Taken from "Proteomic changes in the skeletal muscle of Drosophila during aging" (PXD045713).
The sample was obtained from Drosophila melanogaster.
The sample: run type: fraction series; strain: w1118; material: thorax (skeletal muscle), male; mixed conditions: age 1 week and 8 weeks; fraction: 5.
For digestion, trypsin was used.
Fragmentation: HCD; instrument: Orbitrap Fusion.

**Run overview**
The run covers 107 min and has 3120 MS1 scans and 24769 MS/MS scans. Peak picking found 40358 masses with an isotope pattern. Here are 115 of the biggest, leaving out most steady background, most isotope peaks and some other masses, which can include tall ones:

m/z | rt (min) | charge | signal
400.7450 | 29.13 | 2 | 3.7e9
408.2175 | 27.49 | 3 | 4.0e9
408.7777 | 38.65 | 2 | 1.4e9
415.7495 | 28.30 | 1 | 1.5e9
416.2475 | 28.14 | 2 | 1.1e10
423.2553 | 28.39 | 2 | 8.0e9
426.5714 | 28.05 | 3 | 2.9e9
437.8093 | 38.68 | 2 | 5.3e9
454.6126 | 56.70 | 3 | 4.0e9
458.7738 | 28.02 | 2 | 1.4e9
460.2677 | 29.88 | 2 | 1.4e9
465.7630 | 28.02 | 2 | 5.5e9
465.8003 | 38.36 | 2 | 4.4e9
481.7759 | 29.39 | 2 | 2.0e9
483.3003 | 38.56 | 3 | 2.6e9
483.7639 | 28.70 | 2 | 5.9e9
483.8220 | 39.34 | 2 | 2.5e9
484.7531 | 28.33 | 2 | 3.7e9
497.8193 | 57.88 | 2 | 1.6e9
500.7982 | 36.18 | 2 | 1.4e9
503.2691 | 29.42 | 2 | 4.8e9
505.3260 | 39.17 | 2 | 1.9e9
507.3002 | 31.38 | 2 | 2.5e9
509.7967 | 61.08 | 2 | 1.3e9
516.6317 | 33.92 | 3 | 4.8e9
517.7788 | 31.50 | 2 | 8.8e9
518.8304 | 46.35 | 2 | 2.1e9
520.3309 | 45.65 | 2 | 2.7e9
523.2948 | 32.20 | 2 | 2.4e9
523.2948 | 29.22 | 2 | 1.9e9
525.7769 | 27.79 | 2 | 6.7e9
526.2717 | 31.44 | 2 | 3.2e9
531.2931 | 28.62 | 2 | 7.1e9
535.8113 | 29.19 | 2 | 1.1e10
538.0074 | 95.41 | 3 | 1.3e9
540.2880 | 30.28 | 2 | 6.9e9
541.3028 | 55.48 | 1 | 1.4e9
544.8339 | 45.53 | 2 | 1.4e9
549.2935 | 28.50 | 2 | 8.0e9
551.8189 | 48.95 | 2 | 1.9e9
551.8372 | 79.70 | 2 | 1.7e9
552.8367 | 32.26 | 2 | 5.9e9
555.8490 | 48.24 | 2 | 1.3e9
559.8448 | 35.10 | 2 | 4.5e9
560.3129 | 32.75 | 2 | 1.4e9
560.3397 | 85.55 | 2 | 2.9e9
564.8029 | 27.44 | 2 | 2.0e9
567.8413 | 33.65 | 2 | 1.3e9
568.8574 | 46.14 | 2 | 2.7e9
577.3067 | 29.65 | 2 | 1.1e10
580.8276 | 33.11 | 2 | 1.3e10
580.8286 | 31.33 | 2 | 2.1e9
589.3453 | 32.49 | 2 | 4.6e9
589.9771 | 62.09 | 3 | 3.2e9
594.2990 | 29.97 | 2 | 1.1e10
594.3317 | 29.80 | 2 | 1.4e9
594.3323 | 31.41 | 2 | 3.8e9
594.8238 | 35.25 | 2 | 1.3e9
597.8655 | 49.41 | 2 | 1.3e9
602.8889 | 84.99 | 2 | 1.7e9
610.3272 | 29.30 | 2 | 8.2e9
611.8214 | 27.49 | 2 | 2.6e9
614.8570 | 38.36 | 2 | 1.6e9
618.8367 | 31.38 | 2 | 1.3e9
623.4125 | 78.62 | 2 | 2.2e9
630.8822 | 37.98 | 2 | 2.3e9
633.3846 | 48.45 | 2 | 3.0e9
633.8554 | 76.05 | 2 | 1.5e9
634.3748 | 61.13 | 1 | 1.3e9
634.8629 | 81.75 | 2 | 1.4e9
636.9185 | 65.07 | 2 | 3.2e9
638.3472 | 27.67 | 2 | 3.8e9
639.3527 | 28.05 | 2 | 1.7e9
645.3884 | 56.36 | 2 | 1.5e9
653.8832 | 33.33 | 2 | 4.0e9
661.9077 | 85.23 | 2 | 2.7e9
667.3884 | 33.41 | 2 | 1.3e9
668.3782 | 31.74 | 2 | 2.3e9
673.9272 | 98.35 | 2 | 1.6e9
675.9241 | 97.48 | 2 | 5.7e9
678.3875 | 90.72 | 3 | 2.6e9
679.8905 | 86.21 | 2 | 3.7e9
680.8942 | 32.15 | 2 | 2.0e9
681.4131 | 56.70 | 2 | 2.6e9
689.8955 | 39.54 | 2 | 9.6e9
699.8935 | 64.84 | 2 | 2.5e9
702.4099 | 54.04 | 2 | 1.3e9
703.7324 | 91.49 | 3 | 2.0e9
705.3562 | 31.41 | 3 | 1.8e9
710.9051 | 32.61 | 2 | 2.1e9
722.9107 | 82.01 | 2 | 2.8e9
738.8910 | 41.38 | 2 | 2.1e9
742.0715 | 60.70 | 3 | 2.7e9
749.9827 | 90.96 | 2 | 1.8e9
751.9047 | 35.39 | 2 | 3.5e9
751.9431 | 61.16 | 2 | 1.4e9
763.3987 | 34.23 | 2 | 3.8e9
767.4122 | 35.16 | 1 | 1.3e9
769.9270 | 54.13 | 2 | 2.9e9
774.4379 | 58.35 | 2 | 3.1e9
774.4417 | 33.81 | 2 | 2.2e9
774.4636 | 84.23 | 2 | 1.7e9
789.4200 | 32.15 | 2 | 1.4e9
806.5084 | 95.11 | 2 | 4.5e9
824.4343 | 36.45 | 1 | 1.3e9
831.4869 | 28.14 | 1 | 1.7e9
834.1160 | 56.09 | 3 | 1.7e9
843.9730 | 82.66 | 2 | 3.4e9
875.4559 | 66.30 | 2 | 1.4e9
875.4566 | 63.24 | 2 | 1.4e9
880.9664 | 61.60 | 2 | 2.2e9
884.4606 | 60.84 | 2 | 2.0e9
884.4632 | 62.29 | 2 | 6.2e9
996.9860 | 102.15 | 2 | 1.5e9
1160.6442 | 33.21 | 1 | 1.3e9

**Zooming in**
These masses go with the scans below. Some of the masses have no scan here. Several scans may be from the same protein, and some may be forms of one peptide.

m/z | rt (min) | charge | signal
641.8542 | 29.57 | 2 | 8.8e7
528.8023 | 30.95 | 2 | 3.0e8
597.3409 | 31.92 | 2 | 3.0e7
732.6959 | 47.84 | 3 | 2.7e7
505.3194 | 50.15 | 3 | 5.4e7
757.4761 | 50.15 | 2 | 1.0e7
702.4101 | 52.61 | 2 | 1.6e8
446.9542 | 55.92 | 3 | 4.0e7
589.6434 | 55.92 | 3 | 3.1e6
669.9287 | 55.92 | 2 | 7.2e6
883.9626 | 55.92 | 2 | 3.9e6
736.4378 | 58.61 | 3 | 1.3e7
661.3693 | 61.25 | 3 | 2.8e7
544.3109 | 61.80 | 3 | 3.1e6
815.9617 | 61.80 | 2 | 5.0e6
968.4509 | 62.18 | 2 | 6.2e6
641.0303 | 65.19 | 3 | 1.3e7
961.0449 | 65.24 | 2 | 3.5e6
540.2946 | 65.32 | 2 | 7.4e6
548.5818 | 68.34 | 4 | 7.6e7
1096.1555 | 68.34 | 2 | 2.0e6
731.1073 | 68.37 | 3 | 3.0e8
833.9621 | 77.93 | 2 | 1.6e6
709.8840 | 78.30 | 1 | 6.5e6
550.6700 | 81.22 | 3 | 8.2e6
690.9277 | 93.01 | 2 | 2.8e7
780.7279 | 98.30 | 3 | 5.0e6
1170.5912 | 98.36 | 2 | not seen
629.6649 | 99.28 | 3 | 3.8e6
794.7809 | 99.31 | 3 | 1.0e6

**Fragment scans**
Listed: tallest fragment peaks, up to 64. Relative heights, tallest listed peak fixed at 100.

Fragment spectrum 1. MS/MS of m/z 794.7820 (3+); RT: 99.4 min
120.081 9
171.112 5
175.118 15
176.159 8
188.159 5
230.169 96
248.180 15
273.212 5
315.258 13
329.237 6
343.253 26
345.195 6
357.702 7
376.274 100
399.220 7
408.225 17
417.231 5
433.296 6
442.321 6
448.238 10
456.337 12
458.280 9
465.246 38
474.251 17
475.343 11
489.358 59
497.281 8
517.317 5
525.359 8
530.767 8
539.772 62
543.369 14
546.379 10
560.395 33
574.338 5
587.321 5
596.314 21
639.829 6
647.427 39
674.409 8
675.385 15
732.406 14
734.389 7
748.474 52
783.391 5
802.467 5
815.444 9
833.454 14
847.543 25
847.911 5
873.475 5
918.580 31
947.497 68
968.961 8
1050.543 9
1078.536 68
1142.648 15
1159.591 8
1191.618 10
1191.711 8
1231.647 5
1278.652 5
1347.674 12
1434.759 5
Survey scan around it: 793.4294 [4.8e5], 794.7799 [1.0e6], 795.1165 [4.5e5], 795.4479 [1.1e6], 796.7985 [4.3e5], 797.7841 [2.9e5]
Annotation:
ion	m/z
int(VA)	171.112
tag ion	230.169
a1	315.258
b1	343.253
y1	376.274
y2	489.358
b3	517.317
y3-NH3	543.369
y3	560.395
b4	574.338
y4	647.427
b5	675.385
b6	732.406
y5	748.474
b7-H2O	815.444
b7	833.454
y6	847.543
y7	918.580
b8	947.497
a9	1050.543
b9	1078.536
b10	1191.618
y10	1191.711
b11	1278.652
b12-H2O	1347.674
Potential peptides: {"(+229.16)-LSSGTGTNMISSVAVTSAIK(+229.16)": 0.99}

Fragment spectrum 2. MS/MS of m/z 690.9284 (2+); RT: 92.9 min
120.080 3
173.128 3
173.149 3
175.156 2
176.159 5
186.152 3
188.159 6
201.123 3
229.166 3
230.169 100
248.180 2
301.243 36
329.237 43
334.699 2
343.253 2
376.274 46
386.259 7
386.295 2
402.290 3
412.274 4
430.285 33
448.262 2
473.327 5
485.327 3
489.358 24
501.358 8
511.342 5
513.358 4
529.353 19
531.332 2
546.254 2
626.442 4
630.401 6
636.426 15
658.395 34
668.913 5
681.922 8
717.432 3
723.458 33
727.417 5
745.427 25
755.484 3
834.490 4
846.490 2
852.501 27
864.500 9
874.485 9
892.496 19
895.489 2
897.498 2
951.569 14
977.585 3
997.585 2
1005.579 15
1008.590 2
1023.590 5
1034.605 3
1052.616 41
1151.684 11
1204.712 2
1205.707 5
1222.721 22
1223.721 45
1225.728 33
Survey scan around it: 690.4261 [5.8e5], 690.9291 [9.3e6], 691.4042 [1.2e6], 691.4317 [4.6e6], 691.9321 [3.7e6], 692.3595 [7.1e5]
Annotation:
ion	m/z
immonium F	120.080
int(TV-CO)	173.128
int(TV)	201.123
tag ion	230.169
a1	301.243
b1	329.237
y1	376.274
a2	402.290
b2-H2O	412.274
b2	430.285
y2	489.358
a3	501.358
b3-H2O	511.342
b3	529.353
a4	630.401
y3	636.426
b4	658.395
precursor-H2O++	681.922
a5	717.432
y4	723.458
b5-H2O	727.417
b5	745.427
y5-H2O	834.490
y5	852.501
a6	864.500
b6-H2O	874.485
b6	892.496
y6	951.569
a7	977.585
b7	1005.579
y7-H2O	1034.605
y7	1052.616
Potential peptides: {"(+229.16)-VTVESFLK(+229.16)": 0.99}

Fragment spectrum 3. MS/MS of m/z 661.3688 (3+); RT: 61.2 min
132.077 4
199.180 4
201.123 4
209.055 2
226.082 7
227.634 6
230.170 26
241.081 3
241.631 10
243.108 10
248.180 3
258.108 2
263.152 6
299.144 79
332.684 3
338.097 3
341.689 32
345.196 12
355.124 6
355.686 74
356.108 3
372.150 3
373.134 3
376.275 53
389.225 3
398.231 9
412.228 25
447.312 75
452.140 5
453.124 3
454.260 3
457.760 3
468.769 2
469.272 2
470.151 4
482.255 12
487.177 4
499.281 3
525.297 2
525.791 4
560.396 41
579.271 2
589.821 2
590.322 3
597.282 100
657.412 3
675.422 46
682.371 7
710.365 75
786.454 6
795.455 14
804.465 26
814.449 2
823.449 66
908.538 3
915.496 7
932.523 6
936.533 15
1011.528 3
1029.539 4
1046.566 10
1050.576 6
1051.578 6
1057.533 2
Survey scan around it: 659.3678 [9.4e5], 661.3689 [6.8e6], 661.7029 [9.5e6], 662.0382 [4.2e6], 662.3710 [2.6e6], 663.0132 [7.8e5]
Annotation:
ion	m/z
tag ion	230.170
b2++	241.631
int(NQ)	243.108
int(QE)	258.108
b3++	299.144
b1	345.196
int(QED-H2O)	355.124
b4++	355.686
int(NQE)	372.150
int(QED)	373.134
y1	376.275
b5++	412.228
y2	447.312
a2	454.260
y6-H2O++	457.760
b6++	468.769
b6++ iso1	469.272
b2	482.255
int(NQED)	487.177
b7++	525.791
y3	560.396
b3-H2O	579.271
b8++	589.821
b8++ iso1	590.322
b3	597.282
y4-H2O	657.412
y4	675.422
a4	682.371
b4	710.365
y5-H2O	786.454
a5	795.455
y5	804.465
b5	823.449
a6	908.538
y6-NH3	915.496
y6	932.523
b6	936.533
y7-NH3	1029.539
y7	1046.566
b7	1050.576
b7 iso1	1051.578
Potential peptides: {"(+229.16)-DHDLLINQEDLAK(+229.16)": 0.99}

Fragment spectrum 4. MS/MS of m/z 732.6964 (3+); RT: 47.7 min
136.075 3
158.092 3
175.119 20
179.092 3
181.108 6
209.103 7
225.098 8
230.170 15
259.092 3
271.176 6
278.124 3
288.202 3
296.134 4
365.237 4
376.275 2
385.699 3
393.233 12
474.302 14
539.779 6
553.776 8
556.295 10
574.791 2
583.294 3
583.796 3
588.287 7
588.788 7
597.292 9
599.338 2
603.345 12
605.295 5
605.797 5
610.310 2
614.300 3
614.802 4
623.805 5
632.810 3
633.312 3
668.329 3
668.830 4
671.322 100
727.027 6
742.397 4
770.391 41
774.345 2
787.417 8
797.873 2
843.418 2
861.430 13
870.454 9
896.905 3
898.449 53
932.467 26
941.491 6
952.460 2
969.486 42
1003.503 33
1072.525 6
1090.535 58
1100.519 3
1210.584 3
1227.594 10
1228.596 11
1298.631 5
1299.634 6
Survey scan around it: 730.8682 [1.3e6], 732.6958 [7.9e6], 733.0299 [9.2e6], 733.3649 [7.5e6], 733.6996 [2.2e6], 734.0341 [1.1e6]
Annotation:
ion	m/z
immonium Y	136.075
y1-NH3	158.092
y1	175.119
int(AH-CO)	181.108
int(AH)	209.103
int(HS)	225.098
tag ion	230.170
int(EE)	259.092
y2-NH3	271.176
int(AHS-H2O)	278.124
y2	288.202
int(AHS)	296.134
a1	365.237
b1	393.233
y4	474.302
b7++	553.776
b2	556.295
b8-H2O++	588.287
b8-H2O++ iso1	588.788
b8++	597.292
y5	603.345
y11-H2O++	605.295
y11-H2O++ iso1	605.797
y11++	614.300
y11++ iso1	614.802
b9-H2O++	623.805
b9++	632.810
b9++ iso1	633.312
b10++	668.329
b10++ iso1	668.830
b3	671.322
precursor-NH3+++	727.027
a4	742.397
b4	770.391
y7-H2O	843.418
y7	861.430
a5	870.454
b5	898.449
y8	932.467
a6	941.491
b6-NH3	952.460
b6	969.486
y9	1003.503
y10-H2O	1072.525
y10	1090.535
y11	1227.594
y11 iso1	1228.596
y12	1298.631
y12 iso1	1299.634
Potential peptides: {"(+229.16)-YYDVQAHSAAEEESVLR": 0.99}

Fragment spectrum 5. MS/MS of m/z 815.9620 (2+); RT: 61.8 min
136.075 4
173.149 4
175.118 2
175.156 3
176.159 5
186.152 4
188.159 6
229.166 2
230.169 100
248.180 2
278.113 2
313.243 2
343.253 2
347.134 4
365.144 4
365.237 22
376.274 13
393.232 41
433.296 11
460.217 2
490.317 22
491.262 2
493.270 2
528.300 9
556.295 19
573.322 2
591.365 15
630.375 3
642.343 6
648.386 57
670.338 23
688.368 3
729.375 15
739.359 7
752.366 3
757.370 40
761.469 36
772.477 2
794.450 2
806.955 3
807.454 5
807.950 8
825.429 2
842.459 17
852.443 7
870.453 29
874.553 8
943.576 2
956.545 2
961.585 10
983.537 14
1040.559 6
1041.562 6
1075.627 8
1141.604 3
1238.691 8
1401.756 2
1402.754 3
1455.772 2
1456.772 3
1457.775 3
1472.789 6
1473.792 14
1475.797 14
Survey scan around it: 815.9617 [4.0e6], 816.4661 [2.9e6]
Annotation:
ion	m/z
immonium Y	136.075
tag ion	230.169
int(YN)	278.113
int(YNS-H2O)	347.134
int(YNS)	365.144
a1	365.237
y1	376.274
b1	393.232
y2	433.296
y3	490.317
a2	528.300
b2	556.295
y4	591.365
y5-H2O	630.375
a3	642.343
y5	648.386
b3	670.338
a4	729.375
b4-H2O	739.359
b4	757.370
y6	761.469
precursor-H2O++	806.955
precursor-NH3++	807.454
precursor-NH3++ iso1	807.950
a5	842.459
b5-H2O	852.443
b5	870.453
y7	874.553
y8-H2O	943.576
y8	961.585
b6	983.537
b7	1040.559
b7 iso1	1041.562
y9	1075.627
b8	1141.604
y10	1238.691
Potential peptides: {"(+229.16)-YYNSIIGTGGK(+229.16)": 0.99}

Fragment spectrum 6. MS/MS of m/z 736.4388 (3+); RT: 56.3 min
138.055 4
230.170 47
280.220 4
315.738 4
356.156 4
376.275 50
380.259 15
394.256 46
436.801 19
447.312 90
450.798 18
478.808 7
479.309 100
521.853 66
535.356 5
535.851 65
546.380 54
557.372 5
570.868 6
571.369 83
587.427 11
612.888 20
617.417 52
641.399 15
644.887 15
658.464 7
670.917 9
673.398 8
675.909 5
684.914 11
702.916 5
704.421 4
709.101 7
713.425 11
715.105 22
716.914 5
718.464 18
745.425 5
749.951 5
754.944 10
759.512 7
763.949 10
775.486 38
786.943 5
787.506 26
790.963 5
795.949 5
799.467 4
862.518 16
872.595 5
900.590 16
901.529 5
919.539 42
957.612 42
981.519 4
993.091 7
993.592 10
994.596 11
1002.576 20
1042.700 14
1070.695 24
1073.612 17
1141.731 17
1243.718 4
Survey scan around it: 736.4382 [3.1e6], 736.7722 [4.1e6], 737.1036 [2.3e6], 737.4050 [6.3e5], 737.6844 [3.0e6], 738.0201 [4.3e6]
Annotation:
ion	m/z
tag ion	230.170
y1	376.275
b3++	394.256
y2	447.312
b4++	450.798
b5++	479.309
b6++	535.851
y3	546.380
b7++	571.369
b1	587.427
y4	617.417
b8++	644.887
b2	658.464
b9++	673.398
precursor-CH4SO+++	715.105
b10++	716.914
y5	718.464
b11++	745.425
a3	759.512
y6	775.486
b12-H2O++	786.943
b3	787.506
b12++	795.949
y7	862.518
a4	872.595
b4	900.590
y8-H2O	901.529
y8	919.539
b5	957.612
y9-CH4SO	1002.576
a6	1042.700
b6	1070.695
y10-CH4SO	1073.612
b7	1141.731
y12-CH4SO	1243.718
Potential peptides: {"(+229.16)-K(+229.16)AEIGIAM(+15.99)GSGTAVAK(+229.16)": 0.99}

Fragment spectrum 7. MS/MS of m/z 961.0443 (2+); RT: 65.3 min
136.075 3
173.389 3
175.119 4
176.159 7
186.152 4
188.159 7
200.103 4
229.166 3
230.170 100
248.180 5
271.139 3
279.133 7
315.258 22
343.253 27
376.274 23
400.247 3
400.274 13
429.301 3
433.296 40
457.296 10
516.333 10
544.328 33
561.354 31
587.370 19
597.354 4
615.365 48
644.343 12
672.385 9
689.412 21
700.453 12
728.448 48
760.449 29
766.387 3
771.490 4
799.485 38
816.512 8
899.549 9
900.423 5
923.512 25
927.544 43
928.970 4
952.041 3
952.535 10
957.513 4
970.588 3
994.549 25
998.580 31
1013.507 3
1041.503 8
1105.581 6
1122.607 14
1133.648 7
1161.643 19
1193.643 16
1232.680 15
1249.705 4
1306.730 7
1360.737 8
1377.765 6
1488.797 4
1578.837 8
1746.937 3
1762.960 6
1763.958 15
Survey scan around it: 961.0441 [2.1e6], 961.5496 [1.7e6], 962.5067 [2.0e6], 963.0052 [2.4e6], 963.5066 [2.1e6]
Annotation:
ion	m/z
immonium Y	136.075
int(AQ)	200.103
tag ion	230.170
int(AQA)	271.139
a1	315.258
b1	343.253
y1	376.274
b2	400.274
a3	429.301
y2	433.296
b3	457.296
a4	516.333
b4	544.328
y3	561.354
a5	587.370
b5-H2O	597.354
b5	615.365
y4-NH3	672.385
y4	689.412
a6	700.453
b6	728.448
y5	760.449
a7	771.490
b7	799.485
a8	899.549
y6	923.512
b8	927.544
precursor-H2O++	952.041
precursor-NH3++	952.535
a9	970.588
y7	994.549
b9	998.580
y8-NH3	1105.581
y8	1122.607
a10	1133.648
b10	1161.643
y9	1193.643
b11	1232.680
y10	1306.730
b12	1360.737
y11	1377.765
b13	1488.797
y14	1578.837
Potential peptides: {"(+229.16)-LGGSALAQAYAQQGK(+229.16)": 0.99}

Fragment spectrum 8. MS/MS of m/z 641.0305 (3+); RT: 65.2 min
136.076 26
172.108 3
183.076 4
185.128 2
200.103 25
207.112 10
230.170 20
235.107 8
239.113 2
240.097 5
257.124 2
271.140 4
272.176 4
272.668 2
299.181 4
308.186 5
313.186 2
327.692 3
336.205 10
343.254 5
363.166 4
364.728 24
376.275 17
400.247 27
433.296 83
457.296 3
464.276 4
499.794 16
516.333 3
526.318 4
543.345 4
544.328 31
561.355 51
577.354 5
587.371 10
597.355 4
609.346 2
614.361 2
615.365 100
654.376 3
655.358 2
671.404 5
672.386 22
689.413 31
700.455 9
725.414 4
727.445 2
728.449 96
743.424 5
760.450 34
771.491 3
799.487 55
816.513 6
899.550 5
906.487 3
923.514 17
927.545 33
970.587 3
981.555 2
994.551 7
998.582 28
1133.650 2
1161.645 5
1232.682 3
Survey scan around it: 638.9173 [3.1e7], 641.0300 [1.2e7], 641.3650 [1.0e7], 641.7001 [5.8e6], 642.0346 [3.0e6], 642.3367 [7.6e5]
The same neutral mass as scan 7, at another charge and at about the same time. Recurring here: scan 7's b11, y1, y2, y3, y4, y5, y6 and y7.
Annotation:
ion	m/z
immonium Y	136.076
int(AQ-CO)	172.108
int(AL)	185.128
int(AQ)	200.103
int(AY-CO)	207.112
tag ion	230.170
int(AY)	235.107
int(QQ)	257.124
int(AQA)	271.140
y3-NH3++	272.668
int(LAQ)	313.186
b1	343.254
int(QAY)	363.166
y1	376.275
y2	433.296
b3	457.296
a4	516.333
b4-H2O	526.318
y3-H2O	543.345
b4	544.328
y3	561.355
a5	587.371
b5-H2O	597.355
b5	615.365
y4-H2O	671.404
y4-NH3	672.386
y4	689.413
a6	700.455
b6	728.449
y5-NH3	743.424
y5	760.450
a7	771.491
b7	799.487
a8	899.550
y6-NH3	906.487
y6	923.514
b8	927.545
a9	970.587
b9-NH3	981.555
y7	994.551
b9	998.582
a10	1133.650
b10	1161.645
b11	1232.682
Potential peptides: {"(+229.16)-LGGSALAQAYAQQGK(+229.16)": 0.90}

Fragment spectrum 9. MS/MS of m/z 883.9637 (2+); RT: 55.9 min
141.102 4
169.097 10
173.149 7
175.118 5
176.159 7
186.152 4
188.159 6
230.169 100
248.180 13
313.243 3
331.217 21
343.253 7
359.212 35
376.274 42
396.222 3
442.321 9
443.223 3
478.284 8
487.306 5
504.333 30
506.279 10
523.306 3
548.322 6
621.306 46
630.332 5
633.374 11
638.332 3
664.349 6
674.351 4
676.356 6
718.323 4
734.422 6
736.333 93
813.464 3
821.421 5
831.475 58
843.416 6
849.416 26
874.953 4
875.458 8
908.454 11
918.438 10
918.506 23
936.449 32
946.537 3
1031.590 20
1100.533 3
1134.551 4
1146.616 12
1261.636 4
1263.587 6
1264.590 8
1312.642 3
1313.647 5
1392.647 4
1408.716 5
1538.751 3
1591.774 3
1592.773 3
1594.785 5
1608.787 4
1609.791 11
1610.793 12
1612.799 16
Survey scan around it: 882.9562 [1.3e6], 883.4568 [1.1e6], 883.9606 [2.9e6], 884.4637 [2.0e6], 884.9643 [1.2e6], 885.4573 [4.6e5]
Annotation:
ion	m/z
tag ion	230.169
a1	331.217
b1	359.212
y1	376.274
a2	478.284
y2-NH3	487.306
y2	504.333
b2	506.279
b3	621.306
y3	633.374
b4-H2O	718.323
y4	734.422
b4	736.333
y5-H2O	813.464
a5	821.421
y5	831.475
b5	849.416
precursor-H2O++	874.953
precursor-H2O++ iso1	875.458
a6	908.454
b6-H2O	918.438
y6	918.506
b6	936.449
y7	1031.590
b8	1134.551
y8	1146.616
y9	1261.636
b9	1263.587
b9 iso1	1264.590
y10	1408.716
Potential peptides: {"(+229.16)-EFDDLSPTEQK(+229.16)": 0.99}

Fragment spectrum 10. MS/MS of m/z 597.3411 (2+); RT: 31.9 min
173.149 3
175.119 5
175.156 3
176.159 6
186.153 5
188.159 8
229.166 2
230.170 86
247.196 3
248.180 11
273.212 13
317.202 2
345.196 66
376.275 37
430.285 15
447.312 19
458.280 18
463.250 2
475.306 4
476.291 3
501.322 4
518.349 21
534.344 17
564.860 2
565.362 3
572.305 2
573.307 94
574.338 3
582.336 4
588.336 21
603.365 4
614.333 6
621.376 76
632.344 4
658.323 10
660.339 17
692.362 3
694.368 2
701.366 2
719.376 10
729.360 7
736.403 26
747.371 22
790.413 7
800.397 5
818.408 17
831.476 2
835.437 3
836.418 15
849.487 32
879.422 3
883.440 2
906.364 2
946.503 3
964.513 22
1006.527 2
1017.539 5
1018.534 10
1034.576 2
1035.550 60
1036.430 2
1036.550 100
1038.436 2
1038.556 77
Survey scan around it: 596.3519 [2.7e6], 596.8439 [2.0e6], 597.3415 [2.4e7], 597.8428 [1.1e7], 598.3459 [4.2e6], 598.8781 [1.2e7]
Annotation:
ion	m/z
tag ion	230.170
a1	317.202
b1	345.196
y1	376.275
a2	430.285
y2	447.312
b2	458.280
y3	534.344
b3	573.307
precursor-H2O++	588.336
y4-H2O	603.365
y4	621.376
a4	632.344
b4	660.339
y5-NH3	719.376
b5-H2O	729.360
y5	736.403
b5	747.371
a6	790.413
b6-H2O	800.397
b6	818.408
y6-H2O	831.476
y6	849.487
Potential peptides: {"(+229.16)-DLDSSAK(+229.16)": 0.99}

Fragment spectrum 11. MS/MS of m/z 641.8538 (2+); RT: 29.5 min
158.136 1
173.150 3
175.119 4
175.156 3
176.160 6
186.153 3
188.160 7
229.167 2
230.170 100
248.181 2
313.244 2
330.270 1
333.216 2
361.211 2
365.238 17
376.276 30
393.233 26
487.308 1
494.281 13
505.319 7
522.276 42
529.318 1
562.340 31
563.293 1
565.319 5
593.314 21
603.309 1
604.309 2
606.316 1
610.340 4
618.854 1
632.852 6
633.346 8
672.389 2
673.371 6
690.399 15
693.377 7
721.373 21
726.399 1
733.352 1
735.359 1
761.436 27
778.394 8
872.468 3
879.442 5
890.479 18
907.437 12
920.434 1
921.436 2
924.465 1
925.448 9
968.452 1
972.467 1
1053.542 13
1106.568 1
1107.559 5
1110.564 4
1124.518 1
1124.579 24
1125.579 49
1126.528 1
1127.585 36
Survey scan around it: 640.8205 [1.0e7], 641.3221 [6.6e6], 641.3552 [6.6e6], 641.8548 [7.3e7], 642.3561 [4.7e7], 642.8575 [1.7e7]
Annotation:
ion	m/z
tag ion	230.170
a1	365.238
y1	376.276
b1	393.233
y2-H2O	487.308
a2	494.281
y2	505.319
b2	522.276
y3	562.340
a3	565.319
b3	593.314
precursor-H2O++	632.852
precursor-NH3++	633.346
y4-H2O	672.389
y4-NH3	673.371
y4	690.399
a4	693.377
b4	721.373
y5	761.436
b5	778.394
y6-H2O	872.468
a6	879.442
y6	890.479
b6	907.437
Potential peptides: {"(+229.16)-YEAQGEK(+229.16)": 0.99}

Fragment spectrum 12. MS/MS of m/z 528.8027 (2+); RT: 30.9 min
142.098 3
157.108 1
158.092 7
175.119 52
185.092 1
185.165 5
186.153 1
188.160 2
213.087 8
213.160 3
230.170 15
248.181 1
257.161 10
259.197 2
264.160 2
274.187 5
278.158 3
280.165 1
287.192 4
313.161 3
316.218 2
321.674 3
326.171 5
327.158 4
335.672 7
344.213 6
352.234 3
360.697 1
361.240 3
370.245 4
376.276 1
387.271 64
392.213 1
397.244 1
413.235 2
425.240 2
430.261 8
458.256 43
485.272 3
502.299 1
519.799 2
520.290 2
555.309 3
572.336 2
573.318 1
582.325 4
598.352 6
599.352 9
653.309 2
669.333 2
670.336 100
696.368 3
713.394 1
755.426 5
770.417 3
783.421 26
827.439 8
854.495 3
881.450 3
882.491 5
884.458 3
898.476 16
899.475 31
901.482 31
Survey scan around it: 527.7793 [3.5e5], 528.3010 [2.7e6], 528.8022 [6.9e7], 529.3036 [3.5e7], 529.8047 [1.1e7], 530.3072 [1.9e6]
Annotation:
ion	m/z
y1-H2O	157.108
y1-NH3	158.092
y1	175.119
int(PD-CO)	185.092
int(LV-CO)	185.165
int(PD)	213.087
int(LV)	213.160
tag ion	230.170
y2-NH3	257.161
a1	259.197
y2	274.187
b1	287.192
a2	316.218
int(PDL)	326.171
b2	344.213
y3-NH3	370.245
y3	387.271
int(PDLV)	425.240
a3	430.261
b3	458.256
y4-NH3	485.272
y4	502.299
precursor-H2O++	519.799
precursor-NH3++	520.290
b4	555.309
y5-NH3	582.325
y5	599.352
b5-NH3	653.309
b5	670.336
y6-NH3	696.368
y6	713.394
a6	755.426
y7	770.417
b6	783.421
a7	854.495
b7	882.491
Potential peptides: {"(+229.16)-GGNPDLVR": 0.99}

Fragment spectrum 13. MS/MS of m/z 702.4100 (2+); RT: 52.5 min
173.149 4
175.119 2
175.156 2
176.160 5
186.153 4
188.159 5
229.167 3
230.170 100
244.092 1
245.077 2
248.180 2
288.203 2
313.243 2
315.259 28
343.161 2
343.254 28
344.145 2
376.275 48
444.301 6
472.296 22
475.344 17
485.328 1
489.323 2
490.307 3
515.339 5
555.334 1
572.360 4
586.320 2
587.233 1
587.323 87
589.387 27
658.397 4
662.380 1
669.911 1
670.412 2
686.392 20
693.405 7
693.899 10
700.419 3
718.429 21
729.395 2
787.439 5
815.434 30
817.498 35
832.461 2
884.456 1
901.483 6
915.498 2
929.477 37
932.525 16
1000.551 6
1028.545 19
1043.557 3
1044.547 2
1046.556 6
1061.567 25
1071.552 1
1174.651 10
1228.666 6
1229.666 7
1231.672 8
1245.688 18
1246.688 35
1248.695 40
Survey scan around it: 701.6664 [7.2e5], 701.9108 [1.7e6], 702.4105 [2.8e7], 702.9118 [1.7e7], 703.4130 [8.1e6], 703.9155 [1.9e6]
Annotation:
ion	m/z
tag ion	230.170
int(EN)	244.092
int(ED)	245.077
a1	315.259
int(VEN)	343.161
b1	343.254
int(EDV)	344.145
y1	376.275
a2	444.301
b2	472.296
y2	475.344
y3-NH3	572.360
b3	587.323
y3	589.387
a4	658.397
b4	686.392
precursor-H2O++	693.405
precursor-NH3++	693.899
y4-H2O	700.419
y4	718.429
a5	787.439
b5	815.434
y5	817.498
a6	901.483
y6-NH3	915.498
b6	929.477
y6	932.525
a7	1000.551
b7	1028.545
y7-H2O	1043.557
y7-NH3	1044.547
y7	1061.567
Potential peptides: {"(+229.16)-IEDVENVK(+229.16)": 0.99}

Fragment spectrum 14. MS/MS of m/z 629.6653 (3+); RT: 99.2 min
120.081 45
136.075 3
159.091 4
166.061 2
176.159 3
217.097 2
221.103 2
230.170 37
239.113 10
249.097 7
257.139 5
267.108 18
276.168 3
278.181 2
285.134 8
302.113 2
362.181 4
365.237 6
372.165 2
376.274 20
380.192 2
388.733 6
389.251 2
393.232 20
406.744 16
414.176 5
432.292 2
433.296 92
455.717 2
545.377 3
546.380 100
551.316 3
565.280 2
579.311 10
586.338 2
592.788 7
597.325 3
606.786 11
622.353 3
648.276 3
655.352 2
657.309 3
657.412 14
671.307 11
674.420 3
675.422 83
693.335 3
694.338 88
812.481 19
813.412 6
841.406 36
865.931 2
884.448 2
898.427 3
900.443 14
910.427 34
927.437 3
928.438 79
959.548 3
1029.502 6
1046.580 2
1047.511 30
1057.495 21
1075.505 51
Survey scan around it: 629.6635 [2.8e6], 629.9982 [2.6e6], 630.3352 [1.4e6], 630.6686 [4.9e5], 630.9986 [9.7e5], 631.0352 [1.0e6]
Annotation:
ion	m/z
immonium F	120.081
immonium Y	136.075
immonium W	159.091
tag ion	230.170
int(HE-CO)	239.113
int(HE-H2O)	249.097
int(FH-CO)	257.139
int(HE)	267.108
int(FH)	285.134
int(WD)	302.113
int(HEI-H2O)	362.181
a1	365.237
int(SFH)	372.165
y1	376.274
int(HEI)	380.192
b1	393.232
y5++	406.744
int(FHE)	414.176
y2	433.296
y3	546.380
a2	551.316
b2	579.311
y8++	597.325
b7++	606.786
y4-H2O	657.412
b8++	671.307
y4	675.422
b3	694.338
y5	812.481
a4	813.412
b4	841.406
a5	900.443
b5-H2O	910.427
b5	928.438
y6	959.548
y7	1046.580
a6	1047.511
b6-H2O	1057.495
b6	1075.505
Potential peptides: {"(+229.16)-YWDFSFHEIGK(+229.16)": 0.99}

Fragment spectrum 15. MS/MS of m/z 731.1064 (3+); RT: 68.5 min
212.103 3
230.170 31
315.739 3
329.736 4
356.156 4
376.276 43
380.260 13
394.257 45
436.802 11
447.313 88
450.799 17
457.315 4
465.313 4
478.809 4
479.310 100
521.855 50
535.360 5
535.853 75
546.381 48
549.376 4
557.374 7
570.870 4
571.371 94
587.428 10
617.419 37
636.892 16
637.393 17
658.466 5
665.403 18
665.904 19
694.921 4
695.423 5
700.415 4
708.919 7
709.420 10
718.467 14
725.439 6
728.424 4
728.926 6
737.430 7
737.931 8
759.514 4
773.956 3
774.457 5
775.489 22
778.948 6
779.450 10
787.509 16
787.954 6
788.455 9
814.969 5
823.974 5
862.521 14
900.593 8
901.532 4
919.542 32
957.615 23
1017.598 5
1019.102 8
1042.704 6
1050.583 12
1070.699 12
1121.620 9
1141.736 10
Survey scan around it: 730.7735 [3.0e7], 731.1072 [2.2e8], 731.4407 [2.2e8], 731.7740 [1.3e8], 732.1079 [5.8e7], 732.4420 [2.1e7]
Compared with scan 6, the neutral mass is about 16.00 Da lighter. The peaks in common include that scan's y1, y2, y3, y4, y5, y6, y7 and y8. Shifted by that mass, divided by the ion's charge: that scan's b8++ to 636.892, b9++ to 665.403, b10++ to 708.919, b11++ to 737.430, b12++ to 787.954.
Annotation:
ion	m/z
tag ion	230.170
b2++	329.736
y1	376.276
b3++	394.257
y2	447.313
b4++	450.799
b5++	479.310
b6++	535.853
y3	546.381
b7++	571.371
b1	587.428
y4	617.419
b8++	636.892
b8++ iso1	637.393
b2	658.466
b9++	665.403
b9++ iso1	665.904
b10++	708.919
b10++ iso1	709.420
y5	718.467
precursor-NH3+++	725.439
b11-H2O++	728.424
b11-H2O++ iso1	728.926
b11++	737.430
b11++ iso1	737.931
a3	759.514
y6	775.489
b12-H2O++	778.948
b12-H2O++ iso1	779.450
b3	787.509
b12++	787.954
b12++ iso1	788.455
y7	862.521
b4	900.593
y8-H2O	901.532
y8	919.542
b5	957.615
a6	1042.704
y9	1050.583
b6	1070.699
y10	1121.620
b7	1141.736
Potential peptides: {"(+229.16)-K(+229.16)AEIGIAMGSGTAVAK(+229.16)": 0.99}

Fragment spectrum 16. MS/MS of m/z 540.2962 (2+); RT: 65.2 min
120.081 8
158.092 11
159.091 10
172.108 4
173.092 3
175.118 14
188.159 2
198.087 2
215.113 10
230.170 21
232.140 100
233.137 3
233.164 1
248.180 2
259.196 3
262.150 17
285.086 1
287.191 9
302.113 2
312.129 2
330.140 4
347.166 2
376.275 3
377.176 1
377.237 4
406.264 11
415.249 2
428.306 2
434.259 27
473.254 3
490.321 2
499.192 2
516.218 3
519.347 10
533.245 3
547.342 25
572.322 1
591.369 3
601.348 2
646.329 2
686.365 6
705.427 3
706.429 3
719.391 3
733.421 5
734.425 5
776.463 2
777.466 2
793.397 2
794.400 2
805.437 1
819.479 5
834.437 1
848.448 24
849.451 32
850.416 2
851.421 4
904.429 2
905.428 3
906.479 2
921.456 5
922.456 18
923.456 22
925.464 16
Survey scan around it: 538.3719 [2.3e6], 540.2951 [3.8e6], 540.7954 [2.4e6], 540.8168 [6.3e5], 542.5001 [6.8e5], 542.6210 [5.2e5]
Annotation:
ion	m/z
immonium F	120.081
y1-NH3	158.092
immonium W	159.091
y1	175.118
y2-NH3	215.113
tag ion	230.170
y2	232.140
a1	259.196
b1	287.191
int(WD)	302.113
y3-NH3	330.140
y3	347.166
a2	406.264
b2	434.259
y4-NH3	516.218
a3	519.347
y4	533.245
b3	547.342
y5	646.329
a4	705.427
b4	733.421
y6	793.397
b5	848.448
Potential peptides: {"(+229.16)-GFIWDGR": 0.99}

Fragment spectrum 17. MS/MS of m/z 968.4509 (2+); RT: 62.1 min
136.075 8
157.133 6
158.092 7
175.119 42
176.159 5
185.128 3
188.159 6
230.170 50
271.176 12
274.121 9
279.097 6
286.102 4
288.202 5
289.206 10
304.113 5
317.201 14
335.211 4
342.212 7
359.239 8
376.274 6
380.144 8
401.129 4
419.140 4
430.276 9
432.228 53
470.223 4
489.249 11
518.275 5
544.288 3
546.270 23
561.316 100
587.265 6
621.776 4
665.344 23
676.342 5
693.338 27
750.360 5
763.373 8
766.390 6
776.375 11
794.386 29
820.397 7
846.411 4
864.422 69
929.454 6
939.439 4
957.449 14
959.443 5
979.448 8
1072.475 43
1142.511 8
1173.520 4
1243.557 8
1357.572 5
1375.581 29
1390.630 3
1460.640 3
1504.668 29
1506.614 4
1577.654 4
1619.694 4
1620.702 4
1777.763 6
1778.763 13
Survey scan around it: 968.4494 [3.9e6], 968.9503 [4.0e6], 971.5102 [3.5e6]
Annotation:
ion	m/z
immonium Y	136.075
int(AI-CO)	157.133
y1-NH3	158.092
y1	175.119
int(AI)	185.128
tag ion	230.170
y2-NH3	271.176
int(MAA)	274.121
int(YD)	279.097
int(DTS-H2O)	286.102
y2	288.202
a1	289.206
int(DTS)	304.113
b1	317.201
y3-NH3	342.212
y3	359.239
int(TYD)	380.144
int(DTSD)	419.140
y4	430.276
b2	432.228
b3	489.249
a4	518.275
y5-NH3	544.288
b4	546.270
y5	561.316
a5	665.344
y6	676.342
b5	693.338
y7	763.373
a6	766.390
b6-H2O	776.375
b6	794.386
y8-H2O	846.411
y8	864.422
a7	929.454
b7-H2O	939.439
b7	957.449
precursor-H2O++	959.443
y9	979.448
b8	1072.475
y10	1142.511
b9	1173.520
y11	1243.557
b11-H2O	1357.572
b11	1375.581
y12	1390.630
y14	1504.668
b12	1506.614
b13	1577.654
y15	1619.694
y15 iso1	1620.702
Potential peptides: {"(+229.16)-SDGGFTYDTSDMAAIR": 0.99}

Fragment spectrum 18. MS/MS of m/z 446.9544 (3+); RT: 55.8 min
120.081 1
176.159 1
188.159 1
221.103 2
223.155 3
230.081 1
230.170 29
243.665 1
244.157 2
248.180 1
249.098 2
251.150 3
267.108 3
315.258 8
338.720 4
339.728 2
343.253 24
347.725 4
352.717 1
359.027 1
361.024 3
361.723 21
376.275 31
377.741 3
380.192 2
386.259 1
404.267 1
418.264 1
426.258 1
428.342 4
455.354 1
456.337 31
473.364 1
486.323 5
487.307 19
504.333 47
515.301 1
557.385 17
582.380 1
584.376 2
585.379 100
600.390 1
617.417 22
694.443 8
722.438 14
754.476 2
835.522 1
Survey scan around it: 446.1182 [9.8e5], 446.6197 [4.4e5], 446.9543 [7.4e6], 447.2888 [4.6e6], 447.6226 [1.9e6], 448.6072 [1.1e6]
Annotation:
ion	m/z
int(HL-CO)	223.155
tag ion	230.170
y2-NH3++	244.157
int(EH-H2O)	249.098
int(HL)	251.150
int(EH)	267.108
a1	315.258
b1	343.253
b4-H2O++	352.717
b4++	361.723
y1	376.275
y4++	377.741
int(LEH)	380.192
b5++	418.264
a2	428.342
b2	456.337
y2-H2O	486.323
y2-NH3	487.307
y2	504.333
a3	557.385
b3	585.379
y3-NH3	600.390
y3	617.417
a4	694.443
b4	722.438
y4	754.476
b5	835.522
Potential peptides: {"(+229.16)-LLEHLQK(+229.16)": 0.99}

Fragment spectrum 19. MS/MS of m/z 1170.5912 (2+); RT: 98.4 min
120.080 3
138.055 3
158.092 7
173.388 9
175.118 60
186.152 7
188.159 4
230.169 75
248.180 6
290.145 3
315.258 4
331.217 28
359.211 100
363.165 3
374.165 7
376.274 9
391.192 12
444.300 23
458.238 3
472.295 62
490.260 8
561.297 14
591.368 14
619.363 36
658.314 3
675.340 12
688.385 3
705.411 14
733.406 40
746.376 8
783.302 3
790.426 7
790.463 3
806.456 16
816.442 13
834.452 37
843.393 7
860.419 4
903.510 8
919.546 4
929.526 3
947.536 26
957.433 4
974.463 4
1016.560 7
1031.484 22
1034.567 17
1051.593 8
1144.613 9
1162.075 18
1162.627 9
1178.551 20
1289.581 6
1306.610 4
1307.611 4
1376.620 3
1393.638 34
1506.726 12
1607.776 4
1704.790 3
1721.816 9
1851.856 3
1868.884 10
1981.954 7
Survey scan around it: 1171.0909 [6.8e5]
Annotation:
ion	m/z
immonium F	120.080
y1-NH3	158.092
y1	175.118
tag ion	230.169
y2	290.145
a1	331.217
b1	359.211
int(FNT)	363.165
y3-NH3	374.165
y3	391.192
a2	444.300
b2	472.295
y4	490.260
y5	561.297
a3	591.368
b3	619.363
y6-NH3	658.314
y6	675.340
a4	705.411
b4	733.406
y7	746.376
a5	806.456
b5-H2O	816.442
b5	834.452
y8-NH3	843.393
y8	860.419
a6	919.546
b6-H2O	929.526
b6	947.536
y9-NH3	957.433
y9	974.463
b7-H2O	1016.560
y10	1031.484
b7	1034.567
b8-H2O	1144.613
precursor-NH3++	1162.075
b8	1162.627
y11	1178.551
y12-NH3	1289.581
y12	1306.610
y12 iso1	1307.611
y13-NH3	1376.620
y13	1393.638
y14	1506.726
y15	1607.776
y16-NH3	1704.790
y16	1721.816
y17-NH3	1851.856
y17	1868.884
y18	1981.954
Potential peptides: {"(+229.16)-ELFNTISQFGNNANAVTDR": 0.99}

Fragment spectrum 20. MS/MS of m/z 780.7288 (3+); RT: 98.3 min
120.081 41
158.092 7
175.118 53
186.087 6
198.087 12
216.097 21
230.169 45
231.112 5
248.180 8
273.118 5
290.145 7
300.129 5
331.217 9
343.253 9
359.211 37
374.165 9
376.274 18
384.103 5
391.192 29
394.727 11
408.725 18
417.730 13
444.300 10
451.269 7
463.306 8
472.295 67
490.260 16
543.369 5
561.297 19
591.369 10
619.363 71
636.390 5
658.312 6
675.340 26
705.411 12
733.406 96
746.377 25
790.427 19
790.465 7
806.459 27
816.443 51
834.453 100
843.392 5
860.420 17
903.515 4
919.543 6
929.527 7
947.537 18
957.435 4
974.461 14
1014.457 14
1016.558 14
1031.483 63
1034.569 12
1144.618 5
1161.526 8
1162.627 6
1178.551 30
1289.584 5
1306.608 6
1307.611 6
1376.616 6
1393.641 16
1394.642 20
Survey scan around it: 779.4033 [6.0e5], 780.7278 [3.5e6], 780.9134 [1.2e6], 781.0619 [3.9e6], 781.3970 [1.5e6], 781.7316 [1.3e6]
Same neutral mass as scan 19, in a different charge state and at about the same time. Recurring here: that scan's y6, y7, y8, y9, y10, y11, y12 and y13.
Annotation:
ion	m/z
immonium F	120.081
y1-NH3	158.092
y1	175.118
int(NA)	186.087
int(NT-H2O)	198.087
int(NT)	216.097
tag ion	230.169
y2-NH3	273.118
y2	290.145
int(NNA)	300.129
a1	331.217
b1	359.211
y3-NH3	374.165
y3	391.192
a2	444.300
b2	472.295
y4	490.260
y5	561.297
a3	591.369
b3	619.363
y6-NH3	658.312
y6	675.340
a4	705.411
b4	733.406
y7	746.377
a5	806.459
b5-H2O	816.443
b5	834.453
y8-NH3	843.392
y8	860.420
a6	919.543
b6-H2O	929.527
b6	947.537
y9-NH3	957.435
y9	974.461
y10-NH3	1014.457
b7-H2O	1016.558
y10	1031.483
b7	1034.569
b8-H2O	1144.618
y11-NH3	1161.526
b8	1162.627
y11	1178.551
y12-NH3	1289.584
y12	1306.608
y12 iso1	1307.611
y13-NH3	1376.616
y13	1393.641
y13 iso1	1394.642
Potential peptides: {"(+229.16)-ELFNTISQFGNNANAVTDR": 0.99}

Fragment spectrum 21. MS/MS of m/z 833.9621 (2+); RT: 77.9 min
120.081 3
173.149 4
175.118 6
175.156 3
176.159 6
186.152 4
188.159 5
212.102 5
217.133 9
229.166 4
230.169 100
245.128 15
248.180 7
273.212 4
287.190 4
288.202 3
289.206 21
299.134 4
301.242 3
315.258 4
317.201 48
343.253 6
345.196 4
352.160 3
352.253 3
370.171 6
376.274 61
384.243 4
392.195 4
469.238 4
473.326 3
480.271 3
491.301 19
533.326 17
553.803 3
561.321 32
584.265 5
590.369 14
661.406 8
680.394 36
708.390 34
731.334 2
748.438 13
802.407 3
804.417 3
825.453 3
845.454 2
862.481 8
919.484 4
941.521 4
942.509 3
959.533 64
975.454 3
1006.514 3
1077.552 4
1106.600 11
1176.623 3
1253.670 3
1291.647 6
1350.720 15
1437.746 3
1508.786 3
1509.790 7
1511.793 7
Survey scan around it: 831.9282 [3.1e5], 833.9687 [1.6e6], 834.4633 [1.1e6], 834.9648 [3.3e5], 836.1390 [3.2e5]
Annotation:
ion	m/z
immonium F	120.081
int(PN)	212.102
int(PF-CO)	217.133
tag ion	230.169
int(PF)	245.128
a1	289.206
int(PNS)	299.134
b1	317.201
int(PNSA)	370.171
y1	376.274
int(PFF)	392.195
int(PNSAV)	469.238
y7++	480.271
y2	491.301
a3	533.326
y8++	553.803
b3	561.321
int(PNSAVD)	584.265
y3	590.369
y4	661.406
a4	680.394
b4	708.390
y5	748.438
precursor-NH3++	825.453
y6-NH3	845.454
y6	862.481
b6	919.484
y7-H2O	941.521
y7-NH3	942.509
y7	959.533
b7	1006.514
b8	1077.552
y8	1106.600
b9	1176.623
y9	1253.670
b10	1291.647
y10	1350.720
Potential peptides: {"(+229.16)-SPFFPNSAVDK(+229.16)": 0.99}

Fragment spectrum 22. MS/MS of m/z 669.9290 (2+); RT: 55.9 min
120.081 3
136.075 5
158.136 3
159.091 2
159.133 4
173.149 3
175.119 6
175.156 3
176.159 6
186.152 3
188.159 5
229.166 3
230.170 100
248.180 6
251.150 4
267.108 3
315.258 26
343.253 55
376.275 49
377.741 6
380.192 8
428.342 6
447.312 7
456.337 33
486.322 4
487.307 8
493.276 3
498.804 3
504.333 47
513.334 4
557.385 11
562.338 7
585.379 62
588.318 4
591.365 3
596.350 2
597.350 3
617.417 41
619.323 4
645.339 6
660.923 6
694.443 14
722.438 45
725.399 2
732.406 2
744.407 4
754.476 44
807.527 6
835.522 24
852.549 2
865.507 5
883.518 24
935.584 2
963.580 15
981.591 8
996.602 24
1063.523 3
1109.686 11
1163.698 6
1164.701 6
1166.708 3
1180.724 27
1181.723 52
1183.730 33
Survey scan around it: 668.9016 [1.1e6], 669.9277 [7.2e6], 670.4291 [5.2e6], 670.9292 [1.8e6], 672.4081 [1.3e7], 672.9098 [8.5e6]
Same neutral mass as scan 18, at another charge and at about the same time. Recurring here: scan 18's b3, b4, b5, y1, y2, y3, y4 and y4++.
Annotation:
ion	m/z
tag ion	230.170
int(HL)	251.150
int(EH)	267.108
a1	315.258
b1	343.253
y1	376.275
y4++	377.741
int(LEH)	380.192
a2	428.342
b2	456.337
y2-H2O	486.322
y2-NH3	487.307
int(LEHL)	493.276
y6++	498.804
y2	504.333
a3	557.385
b3	585.379
y3	617.417
precursor-H2O++	660.923
a4	694.443
b4	722.438
y4	754.476
a5	807.527
b5	835.522
y5-H2O	865.507
y5	883.518
a6	935.584
b6	963.580
y6	996.602
Potential peptides: {"(+229.16)-LLEHLQK(+229.16)": 0.99}

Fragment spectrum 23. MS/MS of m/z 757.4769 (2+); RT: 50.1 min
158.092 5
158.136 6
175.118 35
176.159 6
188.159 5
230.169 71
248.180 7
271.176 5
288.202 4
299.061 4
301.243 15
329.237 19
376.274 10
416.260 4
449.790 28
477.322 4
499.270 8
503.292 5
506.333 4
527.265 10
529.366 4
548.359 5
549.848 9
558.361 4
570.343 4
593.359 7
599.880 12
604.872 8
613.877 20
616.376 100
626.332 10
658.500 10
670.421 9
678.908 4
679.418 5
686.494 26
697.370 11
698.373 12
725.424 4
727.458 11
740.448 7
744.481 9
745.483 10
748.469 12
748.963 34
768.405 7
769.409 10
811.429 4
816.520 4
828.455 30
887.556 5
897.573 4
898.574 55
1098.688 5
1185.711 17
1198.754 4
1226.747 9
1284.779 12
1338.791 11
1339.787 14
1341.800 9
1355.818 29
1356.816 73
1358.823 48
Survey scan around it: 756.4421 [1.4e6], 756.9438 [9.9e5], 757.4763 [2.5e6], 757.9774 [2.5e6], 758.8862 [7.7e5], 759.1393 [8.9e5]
Annotation:
ion	m/z
y1-NH3	158.092
y1	175.118
tag ion	230.169
y2-NH3	271.176
y2	288.202
a1	301.243
b1	329.237
y3	416.260
b4++	449.790
y4	503.292
b5++	506.333
b6++	549.848
int(K(+229.16)PD)	570.343
y8++	593.359
b7-H2O++	604.872
b7++	613.877
y5	616.376
a2	658.500
b8++	670.421
b2	686.494
precursor-H2O++	748.469
precursor-NH3++	748.963
y7-NH3	811.429
y7	828.455
b4	898.574
b6	1098.688
y8	1185.711
a7	1198.754
b7	1226.747
Potential peptides: {"(+229.16)-VK(+229.16)PDISQLR": 0.99}

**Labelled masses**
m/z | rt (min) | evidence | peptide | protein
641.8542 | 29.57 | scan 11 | (+229.16)-YEAQGEK(+229.16) | Vps4
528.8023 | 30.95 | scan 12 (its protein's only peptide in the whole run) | (+229.16)-GGNPDLVR | SerRS (rests on one peptide)
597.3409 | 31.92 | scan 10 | (+229.16)-DLDSSAK(+229.16) | GM12308p (D0IQG9)
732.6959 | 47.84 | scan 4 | (+229.16)-YYDVQAHSAAEEESVLR | Pfas
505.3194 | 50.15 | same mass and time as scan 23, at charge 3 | (+229.16)-VK(+229.16)PDISQLR | GM12308p (D0IQG9)
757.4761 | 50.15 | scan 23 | (+229.16)-VK(+229.16)PDISQLR | GM12308p (D0IQG9)
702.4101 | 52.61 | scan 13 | (+229.16)-IEDVENVK(+229.16) | Dp1
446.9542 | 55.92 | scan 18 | (+229.16)-LLEHLQK(+229.16) | LD12396p (Q95RT3)
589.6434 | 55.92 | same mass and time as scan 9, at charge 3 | (+229.16)-EFDDLSPTEQK(+229.16) | SERCA
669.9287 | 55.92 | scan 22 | (+229.16)-LLEHLQK(+229.16) | LD12396p (Q95RT3)
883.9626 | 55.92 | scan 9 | (+229.16)-EFDDLSPTEQK(+229.16) | SERCA
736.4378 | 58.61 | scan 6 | (+229.16)-K(+229.16)AEIGIAM(+15.99)GSGTAVAK(+229.16) | SERCA
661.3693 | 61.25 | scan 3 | (+229.16)-DHDLLINQEDLAK(+229.16) | PR72
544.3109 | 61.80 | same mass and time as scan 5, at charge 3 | (+229.16)-YYNSIIGTGGK(+229.16) | Dp1
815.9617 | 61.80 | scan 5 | (+229.16)-YYNSIIGTGGK(+229.16) | Dp1
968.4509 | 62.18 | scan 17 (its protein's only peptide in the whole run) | (+229.16)-SDGGFTYDTSDMAAIR | ArgRS (rests on one peptide)
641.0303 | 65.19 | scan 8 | (+229.16)-LGGSALAQAYAQQGK(+229.16) | Pfas
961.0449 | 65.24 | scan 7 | (+229.16)-LGGSALAQAYAQQGK(+229.16) | Pfas
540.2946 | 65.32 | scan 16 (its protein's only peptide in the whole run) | (+229.16)-GFIWDGR | RE13953p (Q8SZ82) (rests on one peptide)
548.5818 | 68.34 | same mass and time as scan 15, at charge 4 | (+229.16)-K(+229.16)AEIGIAMGSGTAVAK(+229.16) | SERCA
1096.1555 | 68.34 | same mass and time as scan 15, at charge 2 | (+229.16)-K(+229.16)AEIGIAMGSGTAVAK(+229.16) | SERCA
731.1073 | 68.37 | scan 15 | (+229.16)-K(+229.16)AEIGIAMGSGTAVAK(+229.16) | SERCA
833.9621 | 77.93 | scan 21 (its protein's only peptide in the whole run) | (+229.16)-SPFFPNSAVDK(+229.16) | CHES-1-like (rests on one peptide)
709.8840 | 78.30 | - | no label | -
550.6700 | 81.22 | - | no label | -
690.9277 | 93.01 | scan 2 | (+229.16)-VTVESFLK(+229.16) | LD12396p (Q95RT3)
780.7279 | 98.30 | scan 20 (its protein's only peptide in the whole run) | (+229.16)-ELFNTISQFGNNANAVTDR | prc (rests on one peptide)
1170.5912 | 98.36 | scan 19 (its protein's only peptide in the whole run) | (+229.16)-ELFNTISQFGNNANAVTDR | prc (rests on one peptide)
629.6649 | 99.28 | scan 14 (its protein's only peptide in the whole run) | (+229.16)-YWDFSFHEIGK(+229.16) | AB hydrolase-1 domain-containing protein (E2QCS7) (rests on one peptide)
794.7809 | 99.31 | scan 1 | (+229.16)-LSSGTGTNMISSVAVTSAIK(+229.16) | PR72

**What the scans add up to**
- Scans 1 and 3: 2 peptides of MIP22305p (PR72, Q9I7J1). These scans cover residues 19-38 and 700-712 of its 888 residues.
- Scans 2, 18 and 22: 2 peptides of LD12396p (CG5515, Q95RT3). These scans cover residues 88-94 and 151-158 of its 244 residues.
- Scans 4, 7 and 8: 2 peptides of Phosphoribosylformylglycinamidine synthase (Pfas, P35421). These scans cover residues 6-22 and 872-886 of its 1354 residues.
- Scans 5 and 13: 2 peptides of Drosophila dodeca-satellite protein 1 (Dp1, Q9U982). These scans cover residues 679-689 and 1198-1205 of its 1301 residues.
- Scans 6, 9 and 15: 2 peptides of Calcium-transporting ATPase sarcoplasmic/endoplasmic reticulum type (SERCA, P22700). These scans cover residues 657-667 and 713-728 of its 1020 residues.
- Scans 10 and 23: 2 peptides of GM12308p (CG32549-RA, D0IQG9). These scans cover residues 533-548 of its 715 residues.